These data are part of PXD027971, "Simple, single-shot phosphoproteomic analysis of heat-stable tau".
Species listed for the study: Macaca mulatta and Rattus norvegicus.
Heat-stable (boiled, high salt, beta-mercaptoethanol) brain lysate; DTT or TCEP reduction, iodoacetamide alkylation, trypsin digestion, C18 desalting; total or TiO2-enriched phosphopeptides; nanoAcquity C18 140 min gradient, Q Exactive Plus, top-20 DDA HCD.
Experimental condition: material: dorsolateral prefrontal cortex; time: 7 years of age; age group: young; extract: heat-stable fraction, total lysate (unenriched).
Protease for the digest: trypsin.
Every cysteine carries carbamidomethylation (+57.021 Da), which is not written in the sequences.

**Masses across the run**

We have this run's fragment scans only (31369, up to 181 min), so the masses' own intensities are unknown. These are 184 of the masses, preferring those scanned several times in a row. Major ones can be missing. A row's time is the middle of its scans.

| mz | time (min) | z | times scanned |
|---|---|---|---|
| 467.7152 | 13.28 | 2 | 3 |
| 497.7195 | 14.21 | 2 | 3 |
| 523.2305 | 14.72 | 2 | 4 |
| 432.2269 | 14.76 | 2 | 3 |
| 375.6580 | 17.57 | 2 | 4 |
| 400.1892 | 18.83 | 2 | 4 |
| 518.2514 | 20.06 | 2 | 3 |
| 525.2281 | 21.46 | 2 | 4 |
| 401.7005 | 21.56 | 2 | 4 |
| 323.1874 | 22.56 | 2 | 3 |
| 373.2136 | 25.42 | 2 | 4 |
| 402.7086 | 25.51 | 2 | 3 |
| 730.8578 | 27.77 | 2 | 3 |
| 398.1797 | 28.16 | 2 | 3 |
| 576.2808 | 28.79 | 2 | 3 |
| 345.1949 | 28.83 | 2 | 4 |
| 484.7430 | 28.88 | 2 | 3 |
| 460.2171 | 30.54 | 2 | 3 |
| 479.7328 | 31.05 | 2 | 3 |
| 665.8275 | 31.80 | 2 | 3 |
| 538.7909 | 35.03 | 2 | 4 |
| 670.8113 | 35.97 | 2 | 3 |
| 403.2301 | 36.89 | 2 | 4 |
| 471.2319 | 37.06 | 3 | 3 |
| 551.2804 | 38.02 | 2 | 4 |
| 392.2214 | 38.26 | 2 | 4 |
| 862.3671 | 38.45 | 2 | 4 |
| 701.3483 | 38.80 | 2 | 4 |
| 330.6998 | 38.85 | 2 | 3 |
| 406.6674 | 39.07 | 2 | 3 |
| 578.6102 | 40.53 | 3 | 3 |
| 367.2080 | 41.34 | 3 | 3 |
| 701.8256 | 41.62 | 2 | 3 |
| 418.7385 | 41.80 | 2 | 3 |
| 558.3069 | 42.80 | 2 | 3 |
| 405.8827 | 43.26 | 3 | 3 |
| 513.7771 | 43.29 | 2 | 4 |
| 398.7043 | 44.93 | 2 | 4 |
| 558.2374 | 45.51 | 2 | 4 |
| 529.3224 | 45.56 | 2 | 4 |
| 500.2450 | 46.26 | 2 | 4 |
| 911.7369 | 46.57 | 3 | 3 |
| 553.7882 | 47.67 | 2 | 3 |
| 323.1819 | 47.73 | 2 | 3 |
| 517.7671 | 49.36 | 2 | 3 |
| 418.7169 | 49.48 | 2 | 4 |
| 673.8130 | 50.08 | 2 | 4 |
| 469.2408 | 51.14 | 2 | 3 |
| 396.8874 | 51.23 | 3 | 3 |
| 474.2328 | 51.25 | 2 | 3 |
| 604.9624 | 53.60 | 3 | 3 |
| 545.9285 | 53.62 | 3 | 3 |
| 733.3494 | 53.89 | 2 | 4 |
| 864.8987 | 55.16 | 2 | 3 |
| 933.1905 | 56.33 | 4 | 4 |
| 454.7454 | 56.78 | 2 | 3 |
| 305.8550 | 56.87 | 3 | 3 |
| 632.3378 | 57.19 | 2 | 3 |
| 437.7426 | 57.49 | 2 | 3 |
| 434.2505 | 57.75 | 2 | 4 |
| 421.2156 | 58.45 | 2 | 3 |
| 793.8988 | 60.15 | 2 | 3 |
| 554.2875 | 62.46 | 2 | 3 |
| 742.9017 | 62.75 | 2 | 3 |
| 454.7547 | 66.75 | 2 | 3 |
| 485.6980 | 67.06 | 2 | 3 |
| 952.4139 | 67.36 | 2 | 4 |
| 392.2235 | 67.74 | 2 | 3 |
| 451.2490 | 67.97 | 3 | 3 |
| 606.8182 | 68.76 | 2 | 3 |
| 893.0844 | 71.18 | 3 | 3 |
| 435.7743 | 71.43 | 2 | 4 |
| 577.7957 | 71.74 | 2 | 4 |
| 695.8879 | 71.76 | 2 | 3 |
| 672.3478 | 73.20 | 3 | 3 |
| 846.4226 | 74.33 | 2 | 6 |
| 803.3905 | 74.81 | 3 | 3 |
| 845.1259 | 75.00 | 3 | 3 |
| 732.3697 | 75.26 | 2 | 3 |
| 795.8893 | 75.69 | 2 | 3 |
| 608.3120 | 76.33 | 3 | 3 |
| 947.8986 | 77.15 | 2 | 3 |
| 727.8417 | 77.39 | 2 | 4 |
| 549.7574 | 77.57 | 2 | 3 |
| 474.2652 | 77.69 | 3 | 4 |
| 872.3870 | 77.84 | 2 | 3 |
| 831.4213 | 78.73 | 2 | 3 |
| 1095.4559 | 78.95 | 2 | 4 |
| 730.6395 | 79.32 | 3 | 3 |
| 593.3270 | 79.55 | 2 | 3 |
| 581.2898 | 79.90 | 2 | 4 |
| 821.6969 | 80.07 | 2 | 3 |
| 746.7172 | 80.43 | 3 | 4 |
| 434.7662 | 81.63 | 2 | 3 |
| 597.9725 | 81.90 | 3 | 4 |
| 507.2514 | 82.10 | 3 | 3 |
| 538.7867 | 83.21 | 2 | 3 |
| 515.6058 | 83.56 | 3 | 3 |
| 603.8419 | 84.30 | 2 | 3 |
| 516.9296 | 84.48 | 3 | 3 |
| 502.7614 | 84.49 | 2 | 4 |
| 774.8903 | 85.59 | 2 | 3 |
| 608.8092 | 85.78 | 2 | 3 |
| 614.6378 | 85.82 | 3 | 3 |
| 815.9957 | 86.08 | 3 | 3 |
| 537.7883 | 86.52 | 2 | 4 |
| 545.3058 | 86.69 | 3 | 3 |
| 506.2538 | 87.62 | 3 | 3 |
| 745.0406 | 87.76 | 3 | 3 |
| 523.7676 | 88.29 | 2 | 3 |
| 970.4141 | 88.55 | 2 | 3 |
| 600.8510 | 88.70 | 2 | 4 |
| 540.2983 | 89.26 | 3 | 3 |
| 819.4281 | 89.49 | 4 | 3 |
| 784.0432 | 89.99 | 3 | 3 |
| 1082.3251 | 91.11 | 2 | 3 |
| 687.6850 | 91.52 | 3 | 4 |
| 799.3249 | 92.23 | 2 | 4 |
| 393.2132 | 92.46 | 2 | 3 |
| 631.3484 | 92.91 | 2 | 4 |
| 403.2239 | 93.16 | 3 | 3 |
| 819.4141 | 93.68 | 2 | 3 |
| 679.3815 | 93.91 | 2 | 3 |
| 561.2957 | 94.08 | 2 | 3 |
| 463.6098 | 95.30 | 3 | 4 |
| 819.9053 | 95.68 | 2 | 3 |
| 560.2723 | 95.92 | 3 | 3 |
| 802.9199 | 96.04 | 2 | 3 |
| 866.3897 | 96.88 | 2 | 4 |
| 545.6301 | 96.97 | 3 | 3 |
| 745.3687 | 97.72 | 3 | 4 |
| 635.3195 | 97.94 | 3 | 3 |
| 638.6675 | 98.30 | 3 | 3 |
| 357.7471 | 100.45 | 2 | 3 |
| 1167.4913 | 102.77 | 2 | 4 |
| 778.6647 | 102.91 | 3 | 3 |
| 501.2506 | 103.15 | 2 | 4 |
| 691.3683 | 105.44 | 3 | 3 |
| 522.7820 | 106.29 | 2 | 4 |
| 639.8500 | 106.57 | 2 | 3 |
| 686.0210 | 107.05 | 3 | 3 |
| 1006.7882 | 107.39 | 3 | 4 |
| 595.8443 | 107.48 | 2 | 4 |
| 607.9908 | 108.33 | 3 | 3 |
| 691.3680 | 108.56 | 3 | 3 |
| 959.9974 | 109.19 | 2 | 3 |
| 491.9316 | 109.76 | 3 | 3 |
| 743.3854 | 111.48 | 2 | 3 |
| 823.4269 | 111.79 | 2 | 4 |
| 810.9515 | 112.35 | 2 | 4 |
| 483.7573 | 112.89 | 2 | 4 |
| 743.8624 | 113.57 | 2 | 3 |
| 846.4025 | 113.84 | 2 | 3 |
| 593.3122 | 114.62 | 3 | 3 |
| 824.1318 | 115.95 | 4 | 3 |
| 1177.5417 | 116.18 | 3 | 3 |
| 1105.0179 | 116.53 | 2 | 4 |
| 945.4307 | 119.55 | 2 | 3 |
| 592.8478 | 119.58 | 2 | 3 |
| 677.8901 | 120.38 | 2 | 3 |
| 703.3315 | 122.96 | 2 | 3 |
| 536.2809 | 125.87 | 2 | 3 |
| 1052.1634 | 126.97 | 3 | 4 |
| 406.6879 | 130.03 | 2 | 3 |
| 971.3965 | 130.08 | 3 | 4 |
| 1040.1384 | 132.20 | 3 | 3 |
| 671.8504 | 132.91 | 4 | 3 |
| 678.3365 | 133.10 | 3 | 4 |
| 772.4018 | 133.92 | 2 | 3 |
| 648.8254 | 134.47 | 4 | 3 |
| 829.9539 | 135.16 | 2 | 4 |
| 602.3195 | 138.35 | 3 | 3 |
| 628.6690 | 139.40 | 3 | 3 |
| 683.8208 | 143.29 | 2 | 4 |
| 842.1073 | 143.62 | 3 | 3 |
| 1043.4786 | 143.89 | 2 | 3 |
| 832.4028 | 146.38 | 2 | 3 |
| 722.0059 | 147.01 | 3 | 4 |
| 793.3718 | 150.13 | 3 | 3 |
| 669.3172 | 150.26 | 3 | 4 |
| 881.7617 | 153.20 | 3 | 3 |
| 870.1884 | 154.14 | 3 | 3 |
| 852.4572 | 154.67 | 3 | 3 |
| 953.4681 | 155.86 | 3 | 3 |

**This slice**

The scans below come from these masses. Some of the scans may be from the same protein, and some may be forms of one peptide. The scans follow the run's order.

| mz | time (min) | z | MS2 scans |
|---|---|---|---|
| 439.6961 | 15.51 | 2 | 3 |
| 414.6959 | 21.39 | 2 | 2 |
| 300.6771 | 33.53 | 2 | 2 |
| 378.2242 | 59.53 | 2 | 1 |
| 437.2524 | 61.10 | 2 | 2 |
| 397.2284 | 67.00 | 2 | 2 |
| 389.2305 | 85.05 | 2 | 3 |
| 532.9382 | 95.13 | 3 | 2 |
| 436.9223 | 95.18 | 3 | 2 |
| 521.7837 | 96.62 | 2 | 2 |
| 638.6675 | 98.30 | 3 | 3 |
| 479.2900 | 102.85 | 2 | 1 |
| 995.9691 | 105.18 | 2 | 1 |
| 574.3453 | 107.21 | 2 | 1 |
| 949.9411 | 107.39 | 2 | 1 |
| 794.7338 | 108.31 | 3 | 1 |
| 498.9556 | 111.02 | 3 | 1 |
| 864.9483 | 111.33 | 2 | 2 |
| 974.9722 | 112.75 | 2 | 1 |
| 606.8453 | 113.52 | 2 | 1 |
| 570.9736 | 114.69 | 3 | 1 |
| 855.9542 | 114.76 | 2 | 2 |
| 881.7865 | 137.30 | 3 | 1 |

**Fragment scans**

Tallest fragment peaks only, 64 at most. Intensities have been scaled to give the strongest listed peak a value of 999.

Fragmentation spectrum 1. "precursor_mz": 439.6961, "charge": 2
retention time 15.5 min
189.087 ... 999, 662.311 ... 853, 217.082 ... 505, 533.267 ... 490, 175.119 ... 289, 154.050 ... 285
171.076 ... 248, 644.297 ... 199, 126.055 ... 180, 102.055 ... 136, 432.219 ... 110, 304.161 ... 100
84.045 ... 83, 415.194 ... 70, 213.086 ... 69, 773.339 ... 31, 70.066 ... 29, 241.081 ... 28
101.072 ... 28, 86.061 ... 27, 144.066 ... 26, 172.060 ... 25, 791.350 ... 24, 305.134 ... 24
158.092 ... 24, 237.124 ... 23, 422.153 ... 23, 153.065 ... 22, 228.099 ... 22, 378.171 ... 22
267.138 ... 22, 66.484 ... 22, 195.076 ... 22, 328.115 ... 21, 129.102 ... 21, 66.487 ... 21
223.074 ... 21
Peak identities: 84.045 imm. E-H2O, 101.072 imm. Q, 102.055 imm. E, 158.092 y(1)-NH3, 175.119 y(1), 189.087 a(2), 217.082 b(2), 267.138 y(4)²⁺, 304.161 y(2), 328.115 b(3)-H2O, 415.194 y(3)-NH3, 432.219 y(3), 533.267 y(4), 644.297 y(5)-H2O, 662.311 y(5), 773.339 y(6)-H2O, 791.350 y(6)
Match: SEETQER
Est. probability: 99%
Also possible: none in contention

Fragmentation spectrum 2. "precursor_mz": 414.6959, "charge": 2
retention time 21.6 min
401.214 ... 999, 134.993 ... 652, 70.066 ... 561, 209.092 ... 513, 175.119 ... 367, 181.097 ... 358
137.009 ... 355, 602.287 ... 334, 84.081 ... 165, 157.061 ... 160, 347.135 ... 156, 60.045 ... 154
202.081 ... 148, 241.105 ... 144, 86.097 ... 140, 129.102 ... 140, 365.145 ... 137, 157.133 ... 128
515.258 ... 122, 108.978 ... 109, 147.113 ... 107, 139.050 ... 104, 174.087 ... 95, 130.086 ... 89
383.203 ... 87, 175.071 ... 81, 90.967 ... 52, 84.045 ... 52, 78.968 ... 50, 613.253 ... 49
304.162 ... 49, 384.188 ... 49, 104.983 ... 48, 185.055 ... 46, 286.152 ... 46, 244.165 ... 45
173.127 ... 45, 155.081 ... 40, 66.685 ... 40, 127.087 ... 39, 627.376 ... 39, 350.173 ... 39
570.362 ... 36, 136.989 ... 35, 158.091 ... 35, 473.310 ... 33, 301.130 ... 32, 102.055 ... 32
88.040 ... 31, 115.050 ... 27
Peak identities: 60.045 imm. S, 70.066 imm. P, 84.045 imm. E-H2O, 102.055 a(1), 158.091 y(1)-NH3, 174.087 internal SN-CO, 175.119 y(1), 202.081 internal SN, 209.092 b(2)-H2O, 286.152 y(2)-H2O, 304.162 y(2), 350.173 y(6)²⁺, 383.203 y(3)-H2O, 384.188 y(3)-NH3, 401.214 y(3), 515.258 y(4), 602.287 y(5)
Match: EPSNPER
Est. probability: 98%
Also possible: none in contention

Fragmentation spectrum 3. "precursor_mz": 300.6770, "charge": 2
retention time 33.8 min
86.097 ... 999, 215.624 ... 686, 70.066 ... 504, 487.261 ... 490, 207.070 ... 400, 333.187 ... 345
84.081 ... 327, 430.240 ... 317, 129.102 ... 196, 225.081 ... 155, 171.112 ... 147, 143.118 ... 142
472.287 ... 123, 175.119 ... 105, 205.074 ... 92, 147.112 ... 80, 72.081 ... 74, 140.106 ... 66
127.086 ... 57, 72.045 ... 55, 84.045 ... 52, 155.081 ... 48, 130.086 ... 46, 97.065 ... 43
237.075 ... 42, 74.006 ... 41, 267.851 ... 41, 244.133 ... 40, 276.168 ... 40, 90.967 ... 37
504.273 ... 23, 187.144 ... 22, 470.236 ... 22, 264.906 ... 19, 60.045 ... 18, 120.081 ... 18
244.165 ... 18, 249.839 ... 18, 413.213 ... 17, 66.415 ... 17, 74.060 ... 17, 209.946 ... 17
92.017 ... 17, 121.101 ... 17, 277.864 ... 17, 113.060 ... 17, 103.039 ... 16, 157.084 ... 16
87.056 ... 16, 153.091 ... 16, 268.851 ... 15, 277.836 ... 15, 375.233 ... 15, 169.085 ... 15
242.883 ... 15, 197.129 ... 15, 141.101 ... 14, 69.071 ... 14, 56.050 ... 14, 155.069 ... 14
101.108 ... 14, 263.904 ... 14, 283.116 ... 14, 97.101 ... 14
Peak identities: none
Match: unidentified

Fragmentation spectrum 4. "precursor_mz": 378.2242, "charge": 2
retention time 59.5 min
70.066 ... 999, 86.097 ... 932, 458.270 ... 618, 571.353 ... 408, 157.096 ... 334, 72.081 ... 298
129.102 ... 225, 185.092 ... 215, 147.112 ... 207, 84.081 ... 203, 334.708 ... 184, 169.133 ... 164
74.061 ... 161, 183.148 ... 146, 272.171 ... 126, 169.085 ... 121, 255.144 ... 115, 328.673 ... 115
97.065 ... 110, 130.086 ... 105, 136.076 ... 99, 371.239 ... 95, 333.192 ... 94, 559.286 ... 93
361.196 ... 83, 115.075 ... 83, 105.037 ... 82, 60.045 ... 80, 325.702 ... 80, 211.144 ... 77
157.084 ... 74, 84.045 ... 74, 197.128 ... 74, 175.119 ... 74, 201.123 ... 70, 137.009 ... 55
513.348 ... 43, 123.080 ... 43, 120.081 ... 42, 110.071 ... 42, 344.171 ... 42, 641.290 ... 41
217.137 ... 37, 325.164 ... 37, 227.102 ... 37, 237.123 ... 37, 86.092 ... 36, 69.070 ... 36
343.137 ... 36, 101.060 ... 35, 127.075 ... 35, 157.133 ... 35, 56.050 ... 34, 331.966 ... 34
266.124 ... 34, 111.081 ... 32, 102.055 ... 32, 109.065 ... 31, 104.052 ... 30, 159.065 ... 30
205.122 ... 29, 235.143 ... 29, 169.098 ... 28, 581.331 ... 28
Peak identities: 60.045 a(1), 70.066 imm. P, 72.081 imm. V, 86.097 imm. L/I, 157.096 a(2), 169.133 internal VP-CO, 175.119 y(1), 183.148 internal PL-CO, 185.092 b(2), 197.128 internal VP, 201.123 internal LS, 211.144 internal PL, 255.144 y(2)-NH3, 272.171 y(2), 325.702 y(6)-H2O²⁺, 334.708 y(6)²⁺, 371.239 y(3), 458.270 y(4), 571.353 y(5), 581.331 b(6)
Match: SPLSVPR
Est. probability: 99%
Also possible: none in contention

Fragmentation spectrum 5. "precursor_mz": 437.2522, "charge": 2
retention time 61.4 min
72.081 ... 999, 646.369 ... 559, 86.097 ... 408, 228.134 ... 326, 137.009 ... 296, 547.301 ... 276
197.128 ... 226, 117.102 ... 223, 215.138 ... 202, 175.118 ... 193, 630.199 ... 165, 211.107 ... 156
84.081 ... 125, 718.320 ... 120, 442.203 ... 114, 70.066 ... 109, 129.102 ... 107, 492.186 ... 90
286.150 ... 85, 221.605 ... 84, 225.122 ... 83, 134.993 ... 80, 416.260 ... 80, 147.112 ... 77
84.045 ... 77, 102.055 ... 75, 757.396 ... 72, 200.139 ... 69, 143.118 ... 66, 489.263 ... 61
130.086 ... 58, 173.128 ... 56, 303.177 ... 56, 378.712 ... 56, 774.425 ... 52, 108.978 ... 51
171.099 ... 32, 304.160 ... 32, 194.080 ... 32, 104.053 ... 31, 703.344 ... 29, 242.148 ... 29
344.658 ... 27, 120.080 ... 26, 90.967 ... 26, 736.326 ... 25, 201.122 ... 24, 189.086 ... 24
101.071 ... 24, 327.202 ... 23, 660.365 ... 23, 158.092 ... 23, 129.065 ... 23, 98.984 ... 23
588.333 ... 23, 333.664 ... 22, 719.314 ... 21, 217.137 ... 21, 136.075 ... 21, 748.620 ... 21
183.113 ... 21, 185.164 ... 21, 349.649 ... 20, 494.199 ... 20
Peak identities: 72.081 imm. V, 84.045 imm. Q-NH3, 86.097 imm. L/I, 101.071 imm. Q, 104.053 imm. M, 158.092 y(1)-NH3, 175.118 y(1), 200.139 a(2), 211.107 b(2)-NH3, 228.134 b(2), 242.148 internal LQ, 286.150 y(2)-NH3, 303.177 y(2), 327.202 b(3), 416.260 y(3), 547.301 y(4), 646.369 y(5), 757.396 y(6)-NH3, 774.425 y(6)
Match: VQVMLQR
Est. probability: 99%
Also possible: none in contention

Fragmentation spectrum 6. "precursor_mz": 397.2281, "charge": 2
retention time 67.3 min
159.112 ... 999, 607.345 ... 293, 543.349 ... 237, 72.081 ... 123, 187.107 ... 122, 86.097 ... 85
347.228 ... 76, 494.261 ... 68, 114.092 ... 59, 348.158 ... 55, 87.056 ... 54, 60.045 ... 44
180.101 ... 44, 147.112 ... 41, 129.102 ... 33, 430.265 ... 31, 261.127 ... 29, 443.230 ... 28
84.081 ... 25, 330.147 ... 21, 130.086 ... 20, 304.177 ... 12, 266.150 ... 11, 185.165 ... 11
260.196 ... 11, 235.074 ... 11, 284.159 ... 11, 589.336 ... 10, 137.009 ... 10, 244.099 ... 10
Peak identities: 60.045 a(1), 72.081 imm. V, 84.081 imm. K-NH3, 86.097 imm. L/I, 129.102 y(1)-H2O, 130.086 y(1)-NH3, 147.112 y(1), 159.112 a(2), 187.107 b(2), 235.074 internal M[Oxidation]S, 260.196 y(2), 261.127 internal LM[Oxidation], 304.177 y(5)²⁺, 330.147 internal LM[Oxidation]S-H2O, 347.228 y(3), 348.158 internal LM[Oxidation]S, 430.265 y(4)-CH4SO, 494.261 y(4), 543.349 y(5)-CH4SO, 589.336 y(5)-H2O, 607.345 y(5)
Match: SVLM[Oxidation]SLK
Est. probability: 99%
Also possible: none in contention

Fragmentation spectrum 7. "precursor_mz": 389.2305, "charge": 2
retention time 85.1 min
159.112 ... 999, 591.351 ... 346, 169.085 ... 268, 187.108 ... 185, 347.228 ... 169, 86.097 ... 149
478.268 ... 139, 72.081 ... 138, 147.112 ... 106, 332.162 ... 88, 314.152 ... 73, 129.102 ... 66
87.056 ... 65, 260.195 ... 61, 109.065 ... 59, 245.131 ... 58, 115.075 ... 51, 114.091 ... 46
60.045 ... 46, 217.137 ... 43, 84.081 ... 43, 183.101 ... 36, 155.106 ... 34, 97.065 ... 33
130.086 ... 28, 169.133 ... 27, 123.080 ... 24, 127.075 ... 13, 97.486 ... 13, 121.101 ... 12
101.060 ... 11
Relative to scan 6, the neutral mass is about 16.00 Da lighter. Recurring here: scan 6's b(2), y(1), y(2) and y(3). Shifted by that mass: scan 6's y(4) to 478.268, y(5) to 591.351.
Peak identities: 60.045 a(1), 72.081 imm. V, 84.081 imm. K-NH3, 86.097 imm. L/I, 129.102 y(1)-H2O, 130.086 y(1)-NH3, 147.112 y(1), 159.112 a(2), 187.108 b(2), 217.137 internal LM-CO, 245.131 internal LM, 260.195 y(2), 314.152 internal LMS-H2O, 332.162 internal LMS, 347.228 y(3), 478.268 y(4), 591.351 y(5)
Match: SVLMSLK
Est. probability: 99%
Also possible: none in contention

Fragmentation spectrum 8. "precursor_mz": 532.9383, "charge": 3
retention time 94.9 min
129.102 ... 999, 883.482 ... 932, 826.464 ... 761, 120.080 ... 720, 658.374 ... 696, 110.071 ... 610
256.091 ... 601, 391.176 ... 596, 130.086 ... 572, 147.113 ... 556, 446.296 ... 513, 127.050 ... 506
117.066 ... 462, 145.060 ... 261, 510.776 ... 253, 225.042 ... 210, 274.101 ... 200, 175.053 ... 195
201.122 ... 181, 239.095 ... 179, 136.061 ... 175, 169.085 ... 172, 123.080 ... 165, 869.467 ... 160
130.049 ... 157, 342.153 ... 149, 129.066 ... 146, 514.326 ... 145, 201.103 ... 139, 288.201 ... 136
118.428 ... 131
Peak identities: 110.071 imm. H, 117.066 a(2), 120.080 imm. F, 127.050 b(2)-H2O, 129.102 y(1)-H2O, 130.086 y(1)-NH3, 145.060 b(2), 147.113 y(1), 201.122 internal IS, 256.091 b(3)-H2O, 274.101 b(3), 342.153 internal GFH, 446.296 y(4), 510.776 y(10)²⁺, 658.374 y(6), 826.464 y(8), 883.482 y(9)
Match: GSEVGFHGPAPDISVK
Est. probability: 99%
Also possible: none in contention

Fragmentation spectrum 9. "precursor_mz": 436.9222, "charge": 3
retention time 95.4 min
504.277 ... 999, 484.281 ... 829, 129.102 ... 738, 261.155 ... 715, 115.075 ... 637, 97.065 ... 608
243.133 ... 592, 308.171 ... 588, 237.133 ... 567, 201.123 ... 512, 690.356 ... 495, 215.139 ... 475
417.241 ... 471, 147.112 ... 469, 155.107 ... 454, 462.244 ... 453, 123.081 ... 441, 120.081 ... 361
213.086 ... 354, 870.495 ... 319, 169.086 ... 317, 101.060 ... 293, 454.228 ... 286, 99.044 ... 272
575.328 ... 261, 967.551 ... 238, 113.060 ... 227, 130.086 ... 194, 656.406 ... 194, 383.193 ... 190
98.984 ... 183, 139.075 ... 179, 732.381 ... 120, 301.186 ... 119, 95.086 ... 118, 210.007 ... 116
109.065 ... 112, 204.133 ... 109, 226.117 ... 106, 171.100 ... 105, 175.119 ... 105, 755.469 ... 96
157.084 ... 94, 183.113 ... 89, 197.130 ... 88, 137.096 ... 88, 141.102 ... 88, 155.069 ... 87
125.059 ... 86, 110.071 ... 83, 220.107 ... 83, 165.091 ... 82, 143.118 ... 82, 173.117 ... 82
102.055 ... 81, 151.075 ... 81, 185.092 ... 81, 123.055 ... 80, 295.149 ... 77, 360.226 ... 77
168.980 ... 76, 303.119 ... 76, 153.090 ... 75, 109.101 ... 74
Peak identities: 102.055 imm. E, 129.102 y(1)-H2O, 130.086 y(1)-NH3, 147.112 y(1), 215.139 a(2), 243.133 b(2), 301.186 y(3), 484.281 y(9)²⁺, 656.406 y(6), 755.469 y(7), 870.495 y(8), 967.551 y(9)
Match: IEVPDVNIKGPK
Est. probability: 99%
Also possible: none in contention
Likely also present: VHAPGLDLSGVGGK (3+, m/z 436.24): 204.133 y(2), 237.133 b(2), 261.155 y(3), 308.171 b(3), 417.241 y(5), 462.244 b(5), 504.277 y(6), 575.328 b(6), 690.356 b(7), 732.381 y(8)

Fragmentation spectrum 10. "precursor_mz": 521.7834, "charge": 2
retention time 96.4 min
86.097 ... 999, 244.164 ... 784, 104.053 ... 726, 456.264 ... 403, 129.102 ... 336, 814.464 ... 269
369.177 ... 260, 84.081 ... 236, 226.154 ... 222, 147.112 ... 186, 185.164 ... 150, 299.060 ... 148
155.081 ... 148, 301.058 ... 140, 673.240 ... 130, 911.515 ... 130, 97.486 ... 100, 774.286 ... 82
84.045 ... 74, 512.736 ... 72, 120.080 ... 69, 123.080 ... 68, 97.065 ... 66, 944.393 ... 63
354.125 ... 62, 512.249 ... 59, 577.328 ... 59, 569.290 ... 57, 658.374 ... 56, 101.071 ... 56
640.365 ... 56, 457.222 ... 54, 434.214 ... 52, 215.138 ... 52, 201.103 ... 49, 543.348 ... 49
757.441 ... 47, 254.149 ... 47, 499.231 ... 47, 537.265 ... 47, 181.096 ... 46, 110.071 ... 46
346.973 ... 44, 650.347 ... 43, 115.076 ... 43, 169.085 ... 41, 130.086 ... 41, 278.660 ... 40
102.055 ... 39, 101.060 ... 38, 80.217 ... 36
Peak identities: 84.081 imm. K-NH3, 86.097 imm. L/I, 104.053 imm. M, 129.102 y(1)-H2O, 130.086 y(1)-NH3, 147.112 y(1), 155.081 internal PG, 201.103 a(2), 226.154 y(2)-H2O, 244.164 y(2), 254.149 internal PGV, 369.177 internal PGVD, 456.264 y(9)²⁺, 543.348 y(5), 569.290 internal PGVDIS, 640.365 y(6)-H2O, 658.374 y(6), 757.441 y(7), 814.464 y(8), 911.515 y(9)
Match: MPGVDISVPK
Est. probability: 99%
Also possible: none in contention

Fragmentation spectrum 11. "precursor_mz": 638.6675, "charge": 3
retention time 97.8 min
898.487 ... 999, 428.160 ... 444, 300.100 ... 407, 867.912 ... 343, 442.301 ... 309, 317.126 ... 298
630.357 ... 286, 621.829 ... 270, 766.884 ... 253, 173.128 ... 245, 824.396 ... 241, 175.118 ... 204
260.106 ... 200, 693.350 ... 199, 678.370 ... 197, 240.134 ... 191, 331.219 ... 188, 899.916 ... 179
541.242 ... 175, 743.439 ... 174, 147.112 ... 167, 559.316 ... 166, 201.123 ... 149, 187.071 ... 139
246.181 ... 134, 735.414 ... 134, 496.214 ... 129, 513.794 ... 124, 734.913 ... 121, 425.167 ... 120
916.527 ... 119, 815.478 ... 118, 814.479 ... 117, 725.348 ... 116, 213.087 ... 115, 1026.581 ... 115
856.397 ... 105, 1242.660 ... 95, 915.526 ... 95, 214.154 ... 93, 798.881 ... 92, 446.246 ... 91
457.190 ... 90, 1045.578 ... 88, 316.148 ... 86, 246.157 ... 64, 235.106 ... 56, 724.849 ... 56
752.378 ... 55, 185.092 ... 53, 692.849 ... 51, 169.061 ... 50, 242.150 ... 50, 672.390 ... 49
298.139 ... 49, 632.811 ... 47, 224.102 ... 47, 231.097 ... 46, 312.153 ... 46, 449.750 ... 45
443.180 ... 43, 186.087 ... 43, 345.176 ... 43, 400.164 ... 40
Peak identities: 147.112 y(1), 169.061 b(2)-H2O, 173.128 y(3)²⁺, 187.071 b(2), 201.123 internal IS, 213.087 internal ET-H2O, 214.154 internal QL-CO, 231.097 internal ET, 242.150 internal QL, 246.181 y(2), 260.106 internal MQ, 300.100 b(3)-H2O, 317.126 internal GMQ, 345.176 internal SEK, 428.160 b(4)-H2O, 442.301 y(4), 449.750 y(8)²⁺, 457.190 internal PETE, 513.794 y(9)²⁺, 541.242 b(5)-H2O, 621.829 y(11)²⁺, 672.390 y(6), 678.370 y(12)²⁺, 734.913 y(13)²⁺, 735.414 y(13)²⁺ isotope, 898.487 y(8), 1026.581 y(9), 1242.660 y(11)
Match: EGMQLISEKPETEPVVK
Est. probability: 99%
Also possible: none in contention

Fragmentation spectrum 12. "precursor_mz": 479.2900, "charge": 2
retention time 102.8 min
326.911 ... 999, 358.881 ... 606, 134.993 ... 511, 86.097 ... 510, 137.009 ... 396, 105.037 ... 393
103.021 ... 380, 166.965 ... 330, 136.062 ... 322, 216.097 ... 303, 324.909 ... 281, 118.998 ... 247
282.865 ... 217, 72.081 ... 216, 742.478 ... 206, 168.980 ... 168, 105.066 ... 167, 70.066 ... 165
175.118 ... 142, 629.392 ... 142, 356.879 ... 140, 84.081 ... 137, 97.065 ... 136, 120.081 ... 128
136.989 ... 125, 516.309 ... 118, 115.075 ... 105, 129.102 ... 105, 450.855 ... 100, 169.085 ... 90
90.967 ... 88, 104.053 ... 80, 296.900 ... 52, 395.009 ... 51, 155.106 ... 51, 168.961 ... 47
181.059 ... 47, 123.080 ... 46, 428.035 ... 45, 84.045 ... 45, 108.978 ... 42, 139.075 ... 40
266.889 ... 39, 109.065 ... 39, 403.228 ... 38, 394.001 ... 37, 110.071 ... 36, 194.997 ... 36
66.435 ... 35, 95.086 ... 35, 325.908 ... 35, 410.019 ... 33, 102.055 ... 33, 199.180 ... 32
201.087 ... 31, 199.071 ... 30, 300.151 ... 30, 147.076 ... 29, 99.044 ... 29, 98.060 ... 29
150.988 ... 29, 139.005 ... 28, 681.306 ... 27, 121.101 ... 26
Peak identities: 84.045 imm. Q-NH3, 86.097 imm. L/I, 175.118 y(1), 199.071 b(2)-NH3, 216.097 b(2), 403.228 y(3), 516.309 y(4), 629.392 y(5), 742.478 y(6)
Match: SQLLILDR
Est. probability: 90%
Also possible: SQLLIIDR - 5%
Leucine and isoleucine cannot be told apart here.

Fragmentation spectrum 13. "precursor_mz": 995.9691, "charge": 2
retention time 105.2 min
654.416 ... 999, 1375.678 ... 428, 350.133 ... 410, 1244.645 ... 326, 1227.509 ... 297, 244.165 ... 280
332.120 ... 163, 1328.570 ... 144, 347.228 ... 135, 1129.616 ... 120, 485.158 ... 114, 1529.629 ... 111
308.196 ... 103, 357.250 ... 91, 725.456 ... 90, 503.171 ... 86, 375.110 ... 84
Peak identities: 308.196 internal PPI, 347.228 y(3), 485.158 b(6)-H2O, 503.171 b(6), 654.416 y(6), 725.456 y(7), 1129.616 y(11), 1244.645 y(12), 1375.678 y(13)
Match: AGSDGDIMDSSTEAPPISIK
Est. probability: 90%
Also possible: none in contention

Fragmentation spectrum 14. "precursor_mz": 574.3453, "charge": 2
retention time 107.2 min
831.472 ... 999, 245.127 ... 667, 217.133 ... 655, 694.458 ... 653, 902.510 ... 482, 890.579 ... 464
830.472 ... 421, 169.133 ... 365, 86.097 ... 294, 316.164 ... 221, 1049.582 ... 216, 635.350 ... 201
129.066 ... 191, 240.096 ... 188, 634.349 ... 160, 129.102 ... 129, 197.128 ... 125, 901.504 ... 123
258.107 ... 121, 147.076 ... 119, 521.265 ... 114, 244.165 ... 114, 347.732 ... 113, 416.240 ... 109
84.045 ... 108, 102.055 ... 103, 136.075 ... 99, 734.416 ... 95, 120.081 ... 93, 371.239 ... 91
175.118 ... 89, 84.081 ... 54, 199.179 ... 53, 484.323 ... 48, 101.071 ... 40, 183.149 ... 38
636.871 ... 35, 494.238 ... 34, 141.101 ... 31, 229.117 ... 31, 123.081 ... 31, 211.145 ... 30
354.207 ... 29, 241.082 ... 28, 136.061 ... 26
Peak identities: 84.045 imm. E-H2O, 86.097 imm. L/I, 101.071 imm. Q, 102.055 a(1), 175.118 y(1), 240.096 b(2)-H2O, 241.082 b(2)-NH3, 258.107 b(2), 347.732 y(6)²⁺, 371.239 y(3), 484.323 y(4), 694.458 y(6), 890.579 y(8)
Match: EQPVPLLPVR
Est. probability: 99%
Also possible: none in contention

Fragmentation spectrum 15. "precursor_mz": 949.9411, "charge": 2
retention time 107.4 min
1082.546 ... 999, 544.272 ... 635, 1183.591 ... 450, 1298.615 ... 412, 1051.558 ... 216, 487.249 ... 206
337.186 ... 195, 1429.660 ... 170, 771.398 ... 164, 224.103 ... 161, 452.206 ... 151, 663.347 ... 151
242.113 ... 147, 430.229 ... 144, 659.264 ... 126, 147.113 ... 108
Peak identities: 147.113 y(1), 224.103 b(3)-H2O, 242.113 b(3), 337.186 b(4)-H2O, 430.229 y(4), 487.249 y(5), 544.272 y(6), 771.398 y(8), 1082.546 y(11), 1183.591 y(12), 1298.615 y(13), 1429.660 y(14)
Match: GPSLDMDTPDVNIGGPEGK
Est. probability: 99%
Also possible: none in contention

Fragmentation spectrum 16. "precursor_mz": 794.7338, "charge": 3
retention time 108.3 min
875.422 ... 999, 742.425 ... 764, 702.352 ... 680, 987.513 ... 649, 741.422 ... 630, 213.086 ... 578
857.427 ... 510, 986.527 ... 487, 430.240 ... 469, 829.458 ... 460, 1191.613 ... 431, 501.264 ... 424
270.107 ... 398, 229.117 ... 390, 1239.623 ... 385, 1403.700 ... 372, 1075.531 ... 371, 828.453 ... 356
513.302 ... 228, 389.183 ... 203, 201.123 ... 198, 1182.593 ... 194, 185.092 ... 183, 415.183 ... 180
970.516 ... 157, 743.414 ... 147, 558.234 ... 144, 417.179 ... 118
Peak identities: 201.123 y(2)-NH3, 501.264 y(5), 513.302 b(5), 857.427 y(8), 970.516 y(9), 1182.593 y(11), 1239.623 y(12)
Match: IKGDVPSM[Oxidation]GLEGPDIDLQGPEAK
Est. probability: 90%
Also possible: none in contention

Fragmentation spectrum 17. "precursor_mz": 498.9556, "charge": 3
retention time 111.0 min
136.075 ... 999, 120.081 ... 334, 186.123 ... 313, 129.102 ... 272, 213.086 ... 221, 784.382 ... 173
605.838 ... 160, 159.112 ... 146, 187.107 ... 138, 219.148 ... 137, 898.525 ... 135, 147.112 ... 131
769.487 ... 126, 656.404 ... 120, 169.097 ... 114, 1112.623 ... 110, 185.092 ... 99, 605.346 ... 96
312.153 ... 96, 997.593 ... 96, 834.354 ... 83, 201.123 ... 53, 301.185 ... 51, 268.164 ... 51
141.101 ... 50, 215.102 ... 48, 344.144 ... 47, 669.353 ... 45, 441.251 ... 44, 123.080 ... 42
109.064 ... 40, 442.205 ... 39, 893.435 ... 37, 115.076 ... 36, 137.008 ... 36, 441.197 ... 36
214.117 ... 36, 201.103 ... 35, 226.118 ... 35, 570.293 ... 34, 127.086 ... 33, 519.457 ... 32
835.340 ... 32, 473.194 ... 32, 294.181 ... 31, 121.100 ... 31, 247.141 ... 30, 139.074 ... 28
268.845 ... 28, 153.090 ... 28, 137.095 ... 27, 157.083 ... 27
Peak identities: 129.102 y(1)-H2O, 147.112 y(1), 159.112 a(2), 169.097 b(2)-H2O, 187.107 b(2), 268.164 b(3)-H2O, 301.185 y(3), 312.153 internal VPD, 344.144 internal DVE, 441.197 internal PDVE, 441.251 y(8)-NH3²⁺, 605.346 y(11)²⁺, 656.404 y(6), 769.487 y(7), 898.525 y(8), 997.593 y(9), 1112.623 y(10)
Match: VSVPDVELNLKGPK
Est. probability: 99%
Also possible: none in contention

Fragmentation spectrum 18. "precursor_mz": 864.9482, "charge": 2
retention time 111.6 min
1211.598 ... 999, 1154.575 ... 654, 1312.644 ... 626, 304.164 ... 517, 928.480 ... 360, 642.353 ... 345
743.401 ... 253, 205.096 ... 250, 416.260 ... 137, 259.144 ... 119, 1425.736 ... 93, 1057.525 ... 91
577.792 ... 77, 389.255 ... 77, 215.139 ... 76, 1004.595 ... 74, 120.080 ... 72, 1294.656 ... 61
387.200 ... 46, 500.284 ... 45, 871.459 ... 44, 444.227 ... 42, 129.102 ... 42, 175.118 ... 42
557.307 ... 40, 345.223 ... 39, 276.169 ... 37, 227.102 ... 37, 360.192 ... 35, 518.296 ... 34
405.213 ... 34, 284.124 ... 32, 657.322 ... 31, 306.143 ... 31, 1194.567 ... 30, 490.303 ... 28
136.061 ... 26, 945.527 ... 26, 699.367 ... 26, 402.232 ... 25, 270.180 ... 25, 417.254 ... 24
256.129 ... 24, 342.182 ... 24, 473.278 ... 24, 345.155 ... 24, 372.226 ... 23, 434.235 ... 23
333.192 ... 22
Peak identities: 120.080 imm. F, 175.118 y(1), 205.096 b(2), 215.139 internal LT, 227.102 internal PE, 256.129 internal TGP, 270.180 internal GVL, 276.169 a(3), 284.124 internal GPE, 304.164 b(3), 345.223 y(3), 416.260 y(4), 490.303 a(5), 500.284 b(5)-H2O, 518.296 b(5), 557.307 b(6)-H2O, 577.792 y(11)²⁺, 642.353 y(6), 743.401 y(7), 871.459 y(8), 928.480 y(9), 1057.525 y(10), 1154.575 y(11), 1194.567 y(12)-NH3, 1211.598 y(12), 1312.644 y(13), 1425.736 y(14)
Match: FGVLTGPEGQTPEAGLR
Est. probability: 99%
Also possible: none in contention

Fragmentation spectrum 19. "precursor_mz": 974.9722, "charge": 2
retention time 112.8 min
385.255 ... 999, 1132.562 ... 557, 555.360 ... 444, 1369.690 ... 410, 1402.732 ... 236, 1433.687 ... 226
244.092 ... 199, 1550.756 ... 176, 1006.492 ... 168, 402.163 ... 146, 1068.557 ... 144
Peak identities: 244.092 internal QD, 385.255 y(3), 402.163 b(4), 555.360 y(5), 1132.562 y(10), 1369.690 y(13)-CH4SO, 1433.687 y(13)
Match: SAQDLSDVSM[Oxidation]DEVGIPLR as its M+1 isotope
Est. probability: 90%
Also possible: none in contention

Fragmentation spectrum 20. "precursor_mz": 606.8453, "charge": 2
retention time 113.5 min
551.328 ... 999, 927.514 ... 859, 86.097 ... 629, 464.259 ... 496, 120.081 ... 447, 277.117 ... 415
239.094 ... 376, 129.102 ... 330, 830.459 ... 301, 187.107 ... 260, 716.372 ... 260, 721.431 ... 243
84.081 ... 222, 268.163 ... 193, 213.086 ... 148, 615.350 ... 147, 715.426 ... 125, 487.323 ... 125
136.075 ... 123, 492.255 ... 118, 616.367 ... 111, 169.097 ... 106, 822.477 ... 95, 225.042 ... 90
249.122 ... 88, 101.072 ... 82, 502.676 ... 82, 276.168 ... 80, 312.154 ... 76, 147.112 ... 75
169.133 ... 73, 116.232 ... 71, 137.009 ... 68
Compared with scan 17, the neutral mass is about 282.17 Da lighter. Recurring here: scan 17's b(2) and y(1). Shifted by that mass, divided by the ion's charge: scan 17's y(7) to 487.323 (y(4) here), y(8) to 616.367 (y(5) here), y(9) to 715.426 (y(6) here), y(10) to 830.459 (y(7) here), y(11)²⁺ to 464.259 (y(8)²⁺ here).
Peak identities: 84.081 imm. K-NH3, 86.097 imm. L/I, 129.102 y(1)-H2O, 147.112 y(1), 169.097 b(2)-H2O, 187.107 b(2), 213.086 internal PD, 268.163 b(3)-H2O, 312.154 internal VPD, 464.259 y(8)²⁺, 487.323 y(4), 616.367 y(5), 715.426 y(6), 830.459 y(7), 927.514 y(8)
Match: VSVPDVELNLK
Est. probability: 99%
Also possible: none in contention

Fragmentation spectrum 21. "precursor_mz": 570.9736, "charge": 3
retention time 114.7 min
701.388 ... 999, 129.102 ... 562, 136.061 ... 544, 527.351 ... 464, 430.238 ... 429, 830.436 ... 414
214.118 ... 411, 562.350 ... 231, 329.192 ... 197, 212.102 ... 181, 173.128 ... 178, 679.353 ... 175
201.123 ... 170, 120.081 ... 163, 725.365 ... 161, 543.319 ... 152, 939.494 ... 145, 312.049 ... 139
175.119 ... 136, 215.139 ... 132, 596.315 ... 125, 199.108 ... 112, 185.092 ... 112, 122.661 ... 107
Peak identities: 175.119 y(1), 199.108 internal TP, 212.102 internal PN, 214.118 b(2), 215.139 internal TL, 329.192 y(3), 430.238 y(4), 543.319 y(5), 701.388 y(7), 830.436 y(8)
Match: VNIETPNLEGTLTGPR
Est. probability: 90%
Also possible: none in contention

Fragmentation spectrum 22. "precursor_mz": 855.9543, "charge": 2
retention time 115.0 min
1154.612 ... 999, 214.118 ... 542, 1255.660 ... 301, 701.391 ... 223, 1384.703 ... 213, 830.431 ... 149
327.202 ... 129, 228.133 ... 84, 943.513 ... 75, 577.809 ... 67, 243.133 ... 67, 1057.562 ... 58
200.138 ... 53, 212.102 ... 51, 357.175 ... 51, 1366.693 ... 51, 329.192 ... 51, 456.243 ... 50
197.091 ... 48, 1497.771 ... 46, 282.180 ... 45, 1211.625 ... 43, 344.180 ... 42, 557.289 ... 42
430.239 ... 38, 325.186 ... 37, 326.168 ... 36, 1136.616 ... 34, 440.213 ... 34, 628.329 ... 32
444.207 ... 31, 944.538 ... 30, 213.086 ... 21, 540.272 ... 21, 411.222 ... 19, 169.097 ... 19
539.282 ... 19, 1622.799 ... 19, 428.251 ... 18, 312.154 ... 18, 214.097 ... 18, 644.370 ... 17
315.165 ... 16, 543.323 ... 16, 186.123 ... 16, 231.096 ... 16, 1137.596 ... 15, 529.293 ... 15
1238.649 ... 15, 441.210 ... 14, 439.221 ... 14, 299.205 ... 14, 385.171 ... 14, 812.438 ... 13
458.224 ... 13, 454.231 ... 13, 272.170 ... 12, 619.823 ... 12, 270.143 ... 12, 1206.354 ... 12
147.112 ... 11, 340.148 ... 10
Same neutral mass as scan 21, in a different charge state and at about the same time. Shared peaks include scan 21's b(2), y(3), y(4), y(5), y(7) and y(8).
Peak identities: 186.123 a(2), 197.091 b(2)-NH3, 200.138 internal NI-CO, 212.102 internal PN, 213.086 internal ET-H2O, 214.118 b(2), 228.133 internal NI, 231.096 internal ET, 243.133 internal IE, 272.170 y(2), 299.205 a(3), 325.186 internal PNL, 326.168 internal IET-H2O, 327.202 b(3), 329.192 y(3), 344.180 internal IET, 357.175 internal NIE, 428.251 a(4), 430.239 y(4), 439.221 b(4)-NH3, 454.231 internal PNLE, 456.243 b(4), 458.224 internal NIET, 529.293 a(5), 539.282 b(5)-H2O, 543.323 y(5), 557.289 b(5), 577.809 y(11)²⁺, 619.823 y(12)-NH3²⁺, 628.329 y(12)²⁺, 644.370 y(6), 701.391 y(7), 830.431 y(8), 943.513 y(9), 1057.562 y(10), 1137.596 y(11)-NH3, 1154.612 y(11), 1255.660 y(12), 1366.693 y(13)-H2O, 1384.703 y(13), 1497.771 y(14)
Match: VNIETPNLEGTLTGPR
Est. probability: 99%
Also possible: none in contention

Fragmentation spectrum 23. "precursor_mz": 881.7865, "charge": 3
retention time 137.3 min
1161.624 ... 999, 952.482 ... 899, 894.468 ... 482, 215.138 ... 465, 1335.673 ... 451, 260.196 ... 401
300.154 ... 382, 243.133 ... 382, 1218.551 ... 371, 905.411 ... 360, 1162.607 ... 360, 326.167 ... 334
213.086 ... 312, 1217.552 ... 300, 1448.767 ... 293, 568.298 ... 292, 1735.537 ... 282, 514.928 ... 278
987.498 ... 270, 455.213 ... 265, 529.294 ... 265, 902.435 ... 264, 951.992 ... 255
Peak identities: 213.086 internal PD, 215.138 a(2), 243.133 b(2), 260.196 y(2), 300.154 b(3), 326.167 internal PDL, 455.213 internal PDLE, 529.294 y(5), 568.298 internal PDLEL, 894.468 y(8), 951.992 y(18)²⁺, 987.498 y(19)²⁺, 1161.624 y(11), 1335.673 y(13), 1448.767 y(14)
Match: LEGELQAPDLELSSPGIHVEGPDIK
Est. probability: 90%
Also possible: none in contention

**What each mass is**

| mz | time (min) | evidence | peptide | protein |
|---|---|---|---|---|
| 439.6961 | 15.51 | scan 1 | SEETQER | EIF4B |
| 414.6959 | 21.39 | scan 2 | EPSNPER | EIF4B |
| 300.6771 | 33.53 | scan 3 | unassigned | - |
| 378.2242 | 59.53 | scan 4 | SPLSVPR | SORBS1 |
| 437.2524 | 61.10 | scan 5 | VQVMLQR | CARMIL2 |
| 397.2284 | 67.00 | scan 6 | SVLM[Oxidation]SLK | CLTB |
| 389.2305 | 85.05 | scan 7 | SVLMSLK | CLTB |
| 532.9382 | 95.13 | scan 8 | GSEVGFHGPAPDISVK | AHNAK |
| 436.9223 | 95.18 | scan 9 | IEVPDVNIKGPK | AHNAK |
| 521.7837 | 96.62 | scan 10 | MPGVDISVPK | AHNAK |
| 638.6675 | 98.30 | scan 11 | EGMQLISEKPETEPVVK | SPTBN1 |
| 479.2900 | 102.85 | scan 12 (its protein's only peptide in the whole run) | SQLLILDR | Stxbp1 (rests on one peptide) |
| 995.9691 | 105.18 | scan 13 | AGSDGDIMDSSTEAPPISIK | CARMIL2 |
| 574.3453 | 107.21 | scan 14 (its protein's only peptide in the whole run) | EQPVPLLPVR | HCLS1 (rests on one peptide) |
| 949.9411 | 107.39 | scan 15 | GPSLDMDTPDVNIGGPEGK | AHNAK |
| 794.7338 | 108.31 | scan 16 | IKGDVPSM[Oxidation]GLEGPDIDLQGPEAK | AHNAK |
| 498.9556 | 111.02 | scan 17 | VSVPDVELNLKGPK | AHNAK |
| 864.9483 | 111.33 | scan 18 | FGVLTGPEGQTPEAGLR | AHNAK |
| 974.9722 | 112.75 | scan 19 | SAQDLSDVSM[Oxidation]DEVGIPLR as its M+1 isotope | SORBS1 |
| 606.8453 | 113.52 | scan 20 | VSVPDVELNLK | AHNAK |
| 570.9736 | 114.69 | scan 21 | VNIETPNLEGTLTGPR | AHNAK |
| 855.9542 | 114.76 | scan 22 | VNIETPNLEGTLTGPR | AHNAK |
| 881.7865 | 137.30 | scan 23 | LEGELQAPDLELSSPGIHVEGPDIK | AHNAK |

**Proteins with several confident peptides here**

- Scans 1 and 2: 2 peptides of Eukaryotic translation initiation factor 4B (EIF4B, I0FPS4). These scans cover residues 129-135 and 405-411 of its 612 residues.
- Scans 4 and 19: 2 peptides of Sorbin and SH3 domain containing 1 (SORBS1, A0A5F8AKS6). These scans cover residues 246-263 and 349-355 of its 1404 residues.
- Scans 5 and 13: 2 peptides of Capping protein, Arp2/3 and myosin-I linker protein 2 (CARMIL2, A0A1D5QSG7). These scans cover residues 1214-1220 and 1245-1264 of its 1436 residues.
- Scans 8, 9, 10, 15, 16, 17, 18, 20, 21, 22 and 23: 10 peptides of AHNAK nucleoprotein (AHNAK, F6S2X3). These scans cover residues 316-332, 543-558, 2417-2428, 3350-3363, 4358-4376, 5048-5072, 5080-5089, 5143-5165 and 5464-5479 of its 5825 residues.